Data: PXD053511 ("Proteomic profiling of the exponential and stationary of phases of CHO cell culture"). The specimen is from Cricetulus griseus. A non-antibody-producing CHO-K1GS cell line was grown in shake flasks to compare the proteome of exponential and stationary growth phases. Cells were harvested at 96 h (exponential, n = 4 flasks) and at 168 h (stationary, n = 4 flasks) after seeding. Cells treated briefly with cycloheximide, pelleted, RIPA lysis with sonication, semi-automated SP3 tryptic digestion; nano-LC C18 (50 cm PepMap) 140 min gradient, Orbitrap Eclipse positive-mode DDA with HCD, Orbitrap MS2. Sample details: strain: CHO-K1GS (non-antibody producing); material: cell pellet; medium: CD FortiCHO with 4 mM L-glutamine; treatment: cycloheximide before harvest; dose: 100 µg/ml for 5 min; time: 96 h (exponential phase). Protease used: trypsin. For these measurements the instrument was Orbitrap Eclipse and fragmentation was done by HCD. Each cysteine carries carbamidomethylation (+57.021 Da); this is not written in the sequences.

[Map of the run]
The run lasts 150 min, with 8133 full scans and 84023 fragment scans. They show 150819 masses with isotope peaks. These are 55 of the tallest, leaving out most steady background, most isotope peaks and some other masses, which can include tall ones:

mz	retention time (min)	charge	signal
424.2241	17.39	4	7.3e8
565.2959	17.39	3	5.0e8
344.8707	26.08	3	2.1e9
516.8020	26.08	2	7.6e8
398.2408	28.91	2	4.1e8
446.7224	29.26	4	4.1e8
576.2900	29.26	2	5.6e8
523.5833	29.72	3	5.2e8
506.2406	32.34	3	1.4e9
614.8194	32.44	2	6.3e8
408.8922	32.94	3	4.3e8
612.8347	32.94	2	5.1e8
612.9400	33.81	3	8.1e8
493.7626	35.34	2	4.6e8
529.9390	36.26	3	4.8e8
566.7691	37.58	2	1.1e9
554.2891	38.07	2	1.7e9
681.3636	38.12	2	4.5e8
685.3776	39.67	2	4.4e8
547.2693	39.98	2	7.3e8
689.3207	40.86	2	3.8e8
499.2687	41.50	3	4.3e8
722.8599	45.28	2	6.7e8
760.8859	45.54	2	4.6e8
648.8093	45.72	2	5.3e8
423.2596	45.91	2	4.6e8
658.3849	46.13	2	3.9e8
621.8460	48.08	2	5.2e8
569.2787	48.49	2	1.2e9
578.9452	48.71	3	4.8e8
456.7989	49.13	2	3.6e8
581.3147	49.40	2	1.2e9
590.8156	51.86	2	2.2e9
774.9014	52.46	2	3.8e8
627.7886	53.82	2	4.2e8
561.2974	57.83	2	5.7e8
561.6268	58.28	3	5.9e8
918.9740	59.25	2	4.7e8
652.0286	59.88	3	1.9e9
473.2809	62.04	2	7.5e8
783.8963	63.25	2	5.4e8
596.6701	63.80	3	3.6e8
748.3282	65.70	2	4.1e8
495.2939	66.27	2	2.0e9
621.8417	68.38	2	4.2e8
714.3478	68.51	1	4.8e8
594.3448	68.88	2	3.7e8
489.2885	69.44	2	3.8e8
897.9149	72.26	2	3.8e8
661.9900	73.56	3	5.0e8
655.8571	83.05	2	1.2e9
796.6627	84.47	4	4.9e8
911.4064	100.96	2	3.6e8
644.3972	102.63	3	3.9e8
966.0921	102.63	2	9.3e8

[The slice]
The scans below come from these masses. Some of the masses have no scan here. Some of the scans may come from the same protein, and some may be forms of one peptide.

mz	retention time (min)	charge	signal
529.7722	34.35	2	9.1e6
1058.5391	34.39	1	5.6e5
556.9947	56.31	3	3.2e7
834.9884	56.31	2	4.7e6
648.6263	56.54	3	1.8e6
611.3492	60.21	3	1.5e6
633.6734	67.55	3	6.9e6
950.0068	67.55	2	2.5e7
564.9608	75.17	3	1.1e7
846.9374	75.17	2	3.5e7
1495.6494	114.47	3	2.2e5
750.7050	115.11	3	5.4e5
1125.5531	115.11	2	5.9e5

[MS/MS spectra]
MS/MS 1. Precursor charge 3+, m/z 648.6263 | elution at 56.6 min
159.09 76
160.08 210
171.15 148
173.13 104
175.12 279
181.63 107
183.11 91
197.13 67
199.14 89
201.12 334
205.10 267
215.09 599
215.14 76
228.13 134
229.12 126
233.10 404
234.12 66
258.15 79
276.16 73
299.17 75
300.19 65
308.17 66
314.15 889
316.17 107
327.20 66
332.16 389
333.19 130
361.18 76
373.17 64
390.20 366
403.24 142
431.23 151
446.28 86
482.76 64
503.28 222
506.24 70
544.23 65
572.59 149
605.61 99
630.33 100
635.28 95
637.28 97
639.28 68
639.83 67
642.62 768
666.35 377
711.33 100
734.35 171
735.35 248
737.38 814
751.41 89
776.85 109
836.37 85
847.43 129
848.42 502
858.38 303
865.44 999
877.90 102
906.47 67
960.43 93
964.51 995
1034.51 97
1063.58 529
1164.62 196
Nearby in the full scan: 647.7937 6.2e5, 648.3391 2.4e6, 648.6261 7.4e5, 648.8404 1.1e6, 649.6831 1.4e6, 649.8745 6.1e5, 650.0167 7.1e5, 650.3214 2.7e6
Candidates: unassigned

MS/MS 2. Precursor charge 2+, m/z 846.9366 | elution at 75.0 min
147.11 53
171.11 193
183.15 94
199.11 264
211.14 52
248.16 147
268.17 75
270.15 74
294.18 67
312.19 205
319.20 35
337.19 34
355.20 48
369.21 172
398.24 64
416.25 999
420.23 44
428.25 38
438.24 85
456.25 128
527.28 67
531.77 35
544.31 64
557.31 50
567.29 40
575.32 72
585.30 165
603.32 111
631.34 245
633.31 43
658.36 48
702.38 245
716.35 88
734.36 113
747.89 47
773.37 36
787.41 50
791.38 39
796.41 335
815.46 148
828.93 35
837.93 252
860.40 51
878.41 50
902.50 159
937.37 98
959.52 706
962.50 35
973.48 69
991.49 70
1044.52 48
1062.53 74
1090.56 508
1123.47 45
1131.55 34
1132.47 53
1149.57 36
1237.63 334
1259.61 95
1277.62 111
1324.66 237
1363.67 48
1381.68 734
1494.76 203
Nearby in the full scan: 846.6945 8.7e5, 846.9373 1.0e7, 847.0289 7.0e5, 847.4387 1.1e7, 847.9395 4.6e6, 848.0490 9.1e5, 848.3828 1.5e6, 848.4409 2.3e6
Candidates:
1. TPIGSFMGSLASQPATK: 99%
Protein: Acetyl-CoA acetyltransferase, mitochondrial (Acat1, G3I0C8)
Ion assignments: y1 at 147.11, a2 at 171.11, internal-PI-CO at 183.15, b2 at 199.11, internal-PI at 211.14, y2 at 248.16, internal-PIG at 268.17, internal-PAT at 270.15, b3-H2O at 294.18, b3 at 312.19, y3 at 319.20, internal-PIGS at 355.20, b4 at 369.21, y4-H2O at 398.24, y4 at 416.25, a5 at 428.25, b5-H2O at 438.24, b5 at 456.25, y5-NH3 at 527.28, y5 at 544.31, a6 at 575.32, b6-H2O at 585.30, b6 at 603.32, y6 at 631.34, internal-PIGSFM at 633.31, y7 at 702.38, b7-H2O at 716.35, b7 at 734.36, y15 2+ at 747.89, b8-H2O at 773.37, y16-H2O 2+ at 787.41, b8 at 791.38, y16 2+ at 796.41, y8 at 815.46, precursor-H2O 2+ at 837.93, b9-H2O at 860.40, b9 at 878.41, y9 at 902.50, y10 at 959.52, b10-H2O at 973.48, b10 at 991.49, b11-H2O at 1044.52, b11 at 1062.53, y11 at 1090.56, b12-H2O at 1131.55, b12 at 1149.57, y12 at 1237.63, b13-H2O at 1259.61, b13 at 1277.62, y13 at 1324.66, y14-H2O at 1363.67, y14 at 1381.68, y15 at 1494.76

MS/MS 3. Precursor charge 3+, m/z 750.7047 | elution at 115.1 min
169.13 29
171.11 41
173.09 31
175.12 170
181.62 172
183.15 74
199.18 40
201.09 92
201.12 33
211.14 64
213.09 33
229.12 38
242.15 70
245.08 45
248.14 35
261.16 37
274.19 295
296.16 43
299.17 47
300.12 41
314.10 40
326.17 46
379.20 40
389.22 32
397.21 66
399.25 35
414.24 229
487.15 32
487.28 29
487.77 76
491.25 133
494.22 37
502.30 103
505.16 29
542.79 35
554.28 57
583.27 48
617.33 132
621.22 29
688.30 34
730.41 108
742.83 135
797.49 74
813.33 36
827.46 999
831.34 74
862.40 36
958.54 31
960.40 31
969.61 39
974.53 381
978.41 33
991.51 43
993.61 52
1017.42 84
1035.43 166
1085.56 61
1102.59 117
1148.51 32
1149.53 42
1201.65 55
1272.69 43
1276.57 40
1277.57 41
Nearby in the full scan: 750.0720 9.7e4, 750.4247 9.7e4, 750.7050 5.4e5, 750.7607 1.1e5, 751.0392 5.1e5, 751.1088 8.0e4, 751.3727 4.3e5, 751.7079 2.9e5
Candidates:
1. EALTDADDFGLQFPIDLDVR: 99%
Protein: Phospholipid scramblase (Plscr3, G3GY88)
Ion assignments: internal-GL at 171.11, a2 at 173.09, y1 at 175.12, internal-PI-CO at 183.15, b2 at 201.09, internal-ID-CO at 201.12, internal-PI at 211.14, internal-ID at 229.12, internal-LQ at 242.15, y2 at 274.19, b3-H2O at 296.16, internal-GLQ at 299.17, internal-PID at 326.17, y3 at 389.22, b4-H2O at 397.21, y7 2+ at 414.24, y8 2+ at 487.77, y4 at 502.30, y9-H2O 2+ at 542.79, internal-PIDLD at 554.28, b6-H2O at 583.27, y5 at 617.33, y6 at 730.41, b8-H2O at 813.33, y7 at 827.46, b8 at 831.34, b9-H2O at 960.40, y8 at 974.53, b9 at 978.41, b10-H2O at 1017.42, b10 at 1035.43, y9-NH3 at 1085.56, y9 at 1102.59, b11 at 1148.51, y11 at 1272.69, b12 at 1276.57, b12 isotope at 1277.57

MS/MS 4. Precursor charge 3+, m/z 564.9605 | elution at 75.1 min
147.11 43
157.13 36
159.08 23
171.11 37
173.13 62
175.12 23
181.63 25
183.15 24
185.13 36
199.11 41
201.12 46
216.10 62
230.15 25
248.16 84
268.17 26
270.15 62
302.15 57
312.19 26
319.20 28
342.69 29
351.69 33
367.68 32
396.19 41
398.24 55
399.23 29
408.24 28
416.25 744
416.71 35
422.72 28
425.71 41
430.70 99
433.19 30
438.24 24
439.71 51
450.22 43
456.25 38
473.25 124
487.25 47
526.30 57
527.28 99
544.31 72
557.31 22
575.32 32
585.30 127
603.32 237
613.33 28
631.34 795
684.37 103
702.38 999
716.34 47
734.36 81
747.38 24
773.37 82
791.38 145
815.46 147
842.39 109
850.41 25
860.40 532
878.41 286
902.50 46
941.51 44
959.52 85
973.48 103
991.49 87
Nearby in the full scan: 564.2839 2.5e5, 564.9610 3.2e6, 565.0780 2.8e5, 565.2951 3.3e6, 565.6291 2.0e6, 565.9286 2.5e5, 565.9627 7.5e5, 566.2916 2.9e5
Same neutral mass as scan 2, in a different charge state and at about the same time. Recurring here: scan 2's y3, y4, y5, y6, y7, y8, y9 and y10.
Candidates:
1. TPIGSFMGSLASQPATK: 98%
Protein: Acetyl-CoA acetyltransferase, mitochondrial (Acat1, G3I0C8)
Ion assignments: y1 at 147.11, internal-LA-CO at 157.13, internal-AS at 159.08, a2 at 171.11, internal-SL-CO at 173.13, internal-LA at 185.13, b2 at 199.11, internal-SL at 201.12, internal-SQ at 216.10, y2-H2O at 230.15, y2 at 248.16, internal-PIG at 268.17, internal-PAT at 270.15, b3 at 312.19, y3 at 319.20, y7-H2O 2+ at 342.69, y7 2+ at 351.69, y4-H2O at 398.24, y8 2+ at 408.24, y4 at 416.25, b5-H2O at 438.24, b5 at 456.25, y5-H2O at 526.30, y5-NH3 at 527.28, y5 at 544.31, a6 at 575.32, b6-H2O at 585.30, b6 at 603.32, y6-H2O at 613.33, y6 at 631.34, y7-H2O at 684.37, y7 at 702.38, b7-H2O at 716.34, b7 at 734.36, b8-H2O at 773.37, b8 at 791.38, y8 at 815.46, a9 at 850.41, b9-H2O at 860.40, b9 at 878.41, y9 at 902.50, y10-H2O at 941.51, y10 at 959.52, b10-H2O at 973.48, b10 at 991.49

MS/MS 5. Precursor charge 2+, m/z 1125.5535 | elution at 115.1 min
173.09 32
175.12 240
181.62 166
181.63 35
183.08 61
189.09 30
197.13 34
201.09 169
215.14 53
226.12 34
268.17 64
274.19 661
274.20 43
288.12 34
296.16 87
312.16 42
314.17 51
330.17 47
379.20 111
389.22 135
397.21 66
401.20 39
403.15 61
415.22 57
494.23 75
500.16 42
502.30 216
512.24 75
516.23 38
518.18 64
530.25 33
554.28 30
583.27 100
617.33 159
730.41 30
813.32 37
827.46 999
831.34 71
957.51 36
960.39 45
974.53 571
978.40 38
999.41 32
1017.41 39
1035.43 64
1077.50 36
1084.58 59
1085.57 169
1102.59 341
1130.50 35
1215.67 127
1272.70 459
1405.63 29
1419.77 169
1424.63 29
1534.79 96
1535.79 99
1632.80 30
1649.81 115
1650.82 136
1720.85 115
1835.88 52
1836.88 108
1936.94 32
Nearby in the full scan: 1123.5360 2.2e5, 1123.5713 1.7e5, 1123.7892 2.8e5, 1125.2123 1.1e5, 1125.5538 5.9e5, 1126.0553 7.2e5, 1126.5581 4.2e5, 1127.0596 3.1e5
Same neutral mass as scan 3, at another charge and at about the same time. The peaks in common include that scan's y3, y4, y5, y6, y7, y8, y9 and y11.
Candidates:
1. EALTDADDFGLQFPIDLDVR: 99%
Protein: Phospholipid scramblase (Plscr3, G3GY88)
Ion assignments: a2 at 173.09, y1 at 175.12, b2-H2O at 183.08, internal-LT-H2O at 197.13, b2 at 201.09, internal-LT at 215.14, y2 at 274.19, internal-TDA at 288.12, b3-H2O at 296.16, internal-LTD-H2O at 312.16, b3 at 314.17, internal-LTD at 330.17, y3 at 389.22, b4-H2O at 397.21, internal-ALTD at 401.20, internal-TDAD at 403.15, b4 at 415.22, y4 at 502.30, b5-H2O at 512.24, b5 at 530.25, internal-PIDLD at 554.28, b6-H2O at 583.27, y5 at 617.33, y6 at 730.41, b8-H2O at 813.32, y7 at 827.46, b8 at 831.34, y8-NH3 at 957.51, b9-H2O at 960.39, y8 at 974.53, b9 at 978.40, b10-H2O at 1017.41, b10 at 1035.43, y9-H2O at 1084.58, y9-NH3 at 1085.57, y9 at 1102.59, b11-H2O at 1130.50, y10 at 1215.67, y11 at 1272.70, b13-H2O at 1405.63, y12 at 1419.77, y13 at 1534.79, y13 isotope at 1535.79, y14-NH3 at 1632.80, y14 at 1649.81, y14 isotope at 1650.82, y15 at 1720.85, y16 at 1835.88, y16 isotope at 1836.88, y17 at 1936.94

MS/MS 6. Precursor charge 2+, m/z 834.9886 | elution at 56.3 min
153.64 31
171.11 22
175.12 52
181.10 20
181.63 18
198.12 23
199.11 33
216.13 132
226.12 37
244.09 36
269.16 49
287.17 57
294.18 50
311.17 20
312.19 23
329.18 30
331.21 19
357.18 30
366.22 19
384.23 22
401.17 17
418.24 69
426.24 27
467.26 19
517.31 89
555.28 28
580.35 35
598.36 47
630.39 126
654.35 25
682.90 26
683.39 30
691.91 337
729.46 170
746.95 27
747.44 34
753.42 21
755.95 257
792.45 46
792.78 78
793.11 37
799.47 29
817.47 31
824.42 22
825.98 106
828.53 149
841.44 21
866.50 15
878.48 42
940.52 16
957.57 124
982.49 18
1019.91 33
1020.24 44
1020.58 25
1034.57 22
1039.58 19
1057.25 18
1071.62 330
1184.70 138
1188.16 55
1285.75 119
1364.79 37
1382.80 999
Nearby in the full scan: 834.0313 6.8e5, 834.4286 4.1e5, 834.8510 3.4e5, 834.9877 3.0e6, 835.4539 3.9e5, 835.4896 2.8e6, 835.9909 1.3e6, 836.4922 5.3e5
Candidates:
1. ASKPTLNEVVIVSGVR: 99%
Protein: Acetyl-CoA acetyltransferase, mitochondrial (Acat1, G3I0C8)
Ion assignments: internal-PT-CO at 171.11, y1 at 175.12, internal-PT-H2O at 181.10, internal-SK-H2O at 198.12, internal-PT at 199.11, internal-SK at 216.13, internal-NE at 244.09, b3-H2O at 269.16, b3 at 287.17, internal-PTL-H2O at 294.18, internal-TLN-H2O at 311.17, internal-PTL at 312.19, internal-TLN at 329.18, y3 at 331.21, internal-LNE at 357.18, b4-H2O at 366.22, b4 at 384.23, y4 at 418.24, internal-PTLN at 426.24, b5-H2O at 467.26, y5 at 517.31, internal-PTLNE at 555.28, b6-H2O at 580.35, b6 at 598.36, y6 at 630.39, internal-PTLNEV at 654.35, y13-H2O 2+ at 682.90, y13-NH3 2+ at 683.39, y13 2+ at 691.91, y7 at 729.46, y14-H2O 2+ at 746.95, y14-NH3 2+ at 747.44, y14 2+ at 755.95, y15 2+ at 799.47, b8-NH3 at 824.42, precursor-H2O 2+ at 825.98, y8 at 828.53, b8 at 841.44, b9 at 940.52, y9 at 957.57, b10 at 1039.58, y10 at 1071.62, y11 at 1184.70, y12 at 1285.75, y13-H2O at 1364.79, y13 at 1382.80

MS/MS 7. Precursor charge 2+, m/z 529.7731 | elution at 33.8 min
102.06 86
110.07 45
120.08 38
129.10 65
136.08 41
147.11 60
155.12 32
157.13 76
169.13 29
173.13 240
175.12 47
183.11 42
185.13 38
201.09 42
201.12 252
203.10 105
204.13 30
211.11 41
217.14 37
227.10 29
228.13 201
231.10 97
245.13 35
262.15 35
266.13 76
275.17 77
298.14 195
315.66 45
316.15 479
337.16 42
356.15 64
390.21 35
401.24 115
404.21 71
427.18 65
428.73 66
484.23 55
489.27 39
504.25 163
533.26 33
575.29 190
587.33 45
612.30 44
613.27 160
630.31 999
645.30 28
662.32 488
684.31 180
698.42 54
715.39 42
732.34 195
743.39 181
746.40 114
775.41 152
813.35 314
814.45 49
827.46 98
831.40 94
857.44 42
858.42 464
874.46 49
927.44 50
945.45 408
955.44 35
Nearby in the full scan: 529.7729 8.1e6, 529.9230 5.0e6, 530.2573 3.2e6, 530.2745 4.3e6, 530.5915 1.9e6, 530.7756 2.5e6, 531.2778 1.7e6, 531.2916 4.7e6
Candidates:
1. LSDLPEEAGK: 99%
Protein: COX assembly mitochondrial protein (Cmc2, G3I0A3)
Ion assignments: E immonium at 102.06, y1-H2O at 129.10, y1 at 147.11, a2 at 173.13, b2-H2O at 183.11, internal-EA at 201.09, b2 at 201.12, y2 at 204.13, internal-PE at 227.10, y3 at 275.17, b3-H2O at 298.14, y6 2+ at 315.66, b3 at 316.15, internal-PEE at 356.15, y4 at 404.21, internal-PEEA at 427.18, y5 at 533.26, y6-H2O at 612.30, y6 at 630.31, y7 at 743.39, y8 at 858.42, y9-H2O at 927.44, y9 at 945.45
Likely co-fragmented peptide: HQAFEAELSANQSR, 3+, precursor 529.92. Ions: y1 at 175.12, y2 at 262.15, b2 at 266.13, b3 at 337.16, y3 at 390.21, b4 at 484.23, y4 at 504.25, y5 at 575.29, b5 at 613.27, y6 at 662.32, b6 at 684.31, y7 at 775.41, b7 at 813.35

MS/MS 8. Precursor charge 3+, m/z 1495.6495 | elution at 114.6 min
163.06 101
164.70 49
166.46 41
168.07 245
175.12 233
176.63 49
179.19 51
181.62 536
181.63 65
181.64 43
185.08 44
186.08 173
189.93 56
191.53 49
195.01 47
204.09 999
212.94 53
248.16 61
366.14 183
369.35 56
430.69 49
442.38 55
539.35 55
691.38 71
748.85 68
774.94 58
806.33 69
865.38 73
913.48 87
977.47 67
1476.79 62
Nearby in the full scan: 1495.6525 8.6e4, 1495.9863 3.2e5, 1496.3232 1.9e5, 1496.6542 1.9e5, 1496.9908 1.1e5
Candidates: unknown

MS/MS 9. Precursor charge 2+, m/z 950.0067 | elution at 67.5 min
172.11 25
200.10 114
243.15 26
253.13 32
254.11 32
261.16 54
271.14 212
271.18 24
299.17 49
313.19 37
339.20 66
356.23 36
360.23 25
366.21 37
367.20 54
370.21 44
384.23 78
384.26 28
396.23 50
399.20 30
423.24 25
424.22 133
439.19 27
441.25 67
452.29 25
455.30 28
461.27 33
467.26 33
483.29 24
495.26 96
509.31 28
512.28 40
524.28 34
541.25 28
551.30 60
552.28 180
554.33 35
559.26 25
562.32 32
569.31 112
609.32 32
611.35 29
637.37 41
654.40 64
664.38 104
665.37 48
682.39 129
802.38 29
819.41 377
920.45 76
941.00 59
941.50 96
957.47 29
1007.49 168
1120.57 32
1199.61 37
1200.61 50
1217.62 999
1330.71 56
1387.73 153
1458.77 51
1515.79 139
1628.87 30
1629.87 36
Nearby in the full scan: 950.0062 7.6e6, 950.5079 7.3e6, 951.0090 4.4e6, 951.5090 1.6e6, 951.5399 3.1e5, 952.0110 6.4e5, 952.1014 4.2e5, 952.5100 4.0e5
Candidates:
1. QAALGAGLPISTPCTTVNK: 99%
Protein: Acetyl-CoA acetyltransferase, mitochondrial (Acat1, G3I0C8)
Ion assignments: a2 at 172.11, b2 at 200.10, a3 at 243.15, b3-H2O at 253.13, b3-NH3 at 254.11, y2 at 261.16, b3 at 271.14, internal-LGAG at 299.17, internal-AALG at 313.19, internal-AGLP at 339.20, a4 at 356.23, y3 at 360.23, b4-H2O at 366.21, b4-NH3 at 367.20, b4 at 384.23, b5-H2O at 423.24, b5-NH3 at 424.22, b5 at 441.25, y4 at 461.27, b6-NH3 at 495.26, b6 at 512.28, b7-H2O at 551.30, b7-NH3 at 552.28, internal-PCTTV at 559.26, y5 at 562.32, b7 at 569.31, y11 2+ at 609.32, a8 at 654.40, b8-H2O at 664.38, b8 at 682.39, y7-NH3 at 802.38, y7 at 819.41, y8 at 920.45, precursor-H2O 2+ at 941.00, precursor-H2O 2+ isotope at 941.50, y9 at 1007.49, y10 at 1120.57, y11-H2O at 1199.61, y11-NH3 at 1200.61, y11 at 1217.62, y12 at 1330.71, y13 at 1387.73, y14 at 1458.77, y15 at 1515.79, y16 at 1628.87, y16 isotope at 1629.87

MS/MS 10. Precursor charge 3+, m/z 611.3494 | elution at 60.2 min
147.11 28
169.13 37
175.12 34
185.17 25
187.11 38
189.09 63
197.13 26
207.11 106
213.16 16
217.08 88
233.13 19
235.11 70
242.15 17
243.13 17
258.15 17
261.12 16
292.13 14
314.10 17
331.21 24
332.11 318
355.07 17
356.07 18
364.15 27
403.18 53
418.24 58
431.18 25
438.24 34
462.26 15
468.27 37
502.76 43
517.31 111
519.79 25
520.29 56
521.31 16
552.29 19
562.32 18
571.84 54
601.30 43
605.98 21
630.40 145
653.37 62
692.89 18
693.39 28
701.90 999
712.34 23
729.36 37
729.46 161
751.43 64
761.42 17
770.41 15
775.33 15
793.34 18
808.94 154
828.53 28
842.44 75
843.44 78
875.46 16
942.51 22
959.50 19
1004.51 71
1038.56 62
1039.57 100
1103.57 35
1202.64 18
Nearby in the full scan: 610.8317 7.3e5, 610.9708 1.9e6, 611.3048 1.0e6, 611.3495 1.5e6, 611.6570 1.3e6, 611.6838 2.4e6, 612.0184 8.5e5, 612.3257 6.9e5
Relative to scan 6, the neutral mass is about 163.06 Da heavier. Recurring here: scan 6's y1, y3, y4, y5, y6, y7 and y8. Shifted by that mass: that scan's b6 to 761.42 (b7 here), b8 to 1004.51 (b9 here), b9 to 1103.57 (b10 here), b10 to 1202.64 (b11 here).
Candidates:
1. YASKPTLNEVVIVSGVR: 99%
Protein: Acetyl-CoA acetyltransferase, mitochondrial (Acat1, G3I0C8)
Ion assignments: y1 at 175.12, a2 at 207.11, b2 at 235.11, y3 at 331.21, y4 at 418.24, b8 2+ at 438.24, b9 2+ at 502.76, y5 at 517.31, b10 2+ at 552.29, y6 at 630.40, y7 at 729.46, b7 at 761.42, y8 at 828.53, b8 at 875.46, b9 at 1004.51, b10 at 1103.57, b11 at 1202.64

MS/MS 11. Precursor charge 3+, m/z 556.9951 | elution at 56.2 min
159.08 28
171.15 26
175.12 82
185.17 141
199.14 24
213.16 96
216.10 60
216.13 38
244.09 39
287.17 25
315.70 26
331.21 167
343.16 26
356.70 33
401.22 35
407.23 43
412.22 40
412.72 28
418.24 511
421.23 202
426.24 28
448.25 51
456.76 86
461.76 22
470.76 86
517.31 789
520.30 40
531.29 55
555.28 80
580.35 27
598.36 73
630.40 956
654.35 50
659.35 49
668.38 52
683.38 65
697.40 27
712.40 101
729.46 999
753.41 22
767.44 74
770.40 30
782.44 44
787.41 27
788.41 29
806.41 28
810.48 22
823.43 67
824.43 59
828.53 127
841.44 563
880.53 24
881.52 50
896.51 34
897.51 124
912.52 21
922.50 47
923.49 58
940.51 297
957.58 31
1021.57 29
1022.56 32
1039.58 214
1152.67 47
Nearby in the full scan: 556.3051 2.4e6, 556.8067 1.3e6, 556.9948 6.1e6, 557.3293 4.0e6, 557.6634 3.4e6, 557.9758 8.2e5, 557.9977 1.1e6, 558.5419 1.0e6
Same neutral mass as scan 6, in a different charge state and at about the same time. The peaks in common include scan 6's y1, y3, y4, y5, y6, y7, y8 and y9.
Candidates:
1. ASKPTLNEVVIVSGVR: 99%
Protein: Acetyl-CoA acetyltransferase, mitochondrial (Acat1, G3I0C8)
Ion assignments: b2 at 159.08, internal-VV-CO at 171.15, y1 at 175.12, internal-VI-CO at 185.17, internal-VV at 199.14, internal-VI at 213.16, internal-NE-CO at 216.10, internal-SK at 216.13, internal-NE at 244.09, b3 at 287.17, y6 2+ at 315.70, y3 at 331.21, internal-NEV at 343.16, b7 2+ at 356.70, y4-NH3 at 401.22, b8-H2O 2+ at 412.22, b8-NH3 2+ at 412.72, y4 at 418.24, b8 2+ at 421.23, internal-PTLN at 426.24, b9-H2O 2+ at 461.76, b9 2+ at 470.76, y5 at 517.31, b10 2+ at 520.30, internal-PTLNE at 555.28, b6-H2O at 580.35, b6 at 598.36, y6 at 630.40, internal-PTLNEV at 654.35, b7 at 712.40, y7 at 729.46, b8-H2O at 823.43, y8 at 828.53, b8 at 841.44, a9 at 912.52, b9-H2O at 922.50, b9-NH3 at 923.49, b9 at 940.51, y9 at 957.58, b10-H2O at 1021.57, b10-NH3 at 1022.56, b10 at 1039.58, b11 at 1152.67

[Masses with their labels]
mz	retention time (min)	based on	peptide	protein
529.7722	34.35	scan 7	LSDLPEEAGK	Cmc2
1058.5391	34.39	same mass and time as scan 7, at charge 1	LSDLPEEAGK	Cmc2
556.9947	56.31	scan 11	ASKPTLNEVVIVSGVR	Acat1
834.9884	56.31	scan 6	ASKPTLNEVVIVSGVR	Acat1
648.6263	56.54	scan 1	unknown	-
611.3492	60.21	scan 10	YASKPTLNEVVIVSGVR	Acat1
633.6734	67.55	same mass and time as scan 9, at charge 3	QAALGAGLPISTPCTTVNK	Acat1
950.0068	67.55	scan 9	QAALGAGLPISTPCTTVNK	Acat1
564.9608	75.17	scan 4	TPIGSFMGSLASQPATK	Acat1
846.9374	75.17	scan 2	TPIGSFMGSLASQPATK	Acat1
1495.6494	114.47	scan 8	unknown	-
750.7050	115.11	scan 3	EALTDADDFGLQFPIDLDVR	Plscr3
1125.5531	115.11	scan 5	EALTDADDFGLQFPIDLDVR	Plscr3

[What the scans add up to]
- Scans 2, 4, 6, 9, 10 and 11: 4 peptides of Acetyl-CoA acetyltransferase, mitochondrial (Acat1, G3I0C8). These scans cover residues 30-63 and 103-121 of its 424 residues.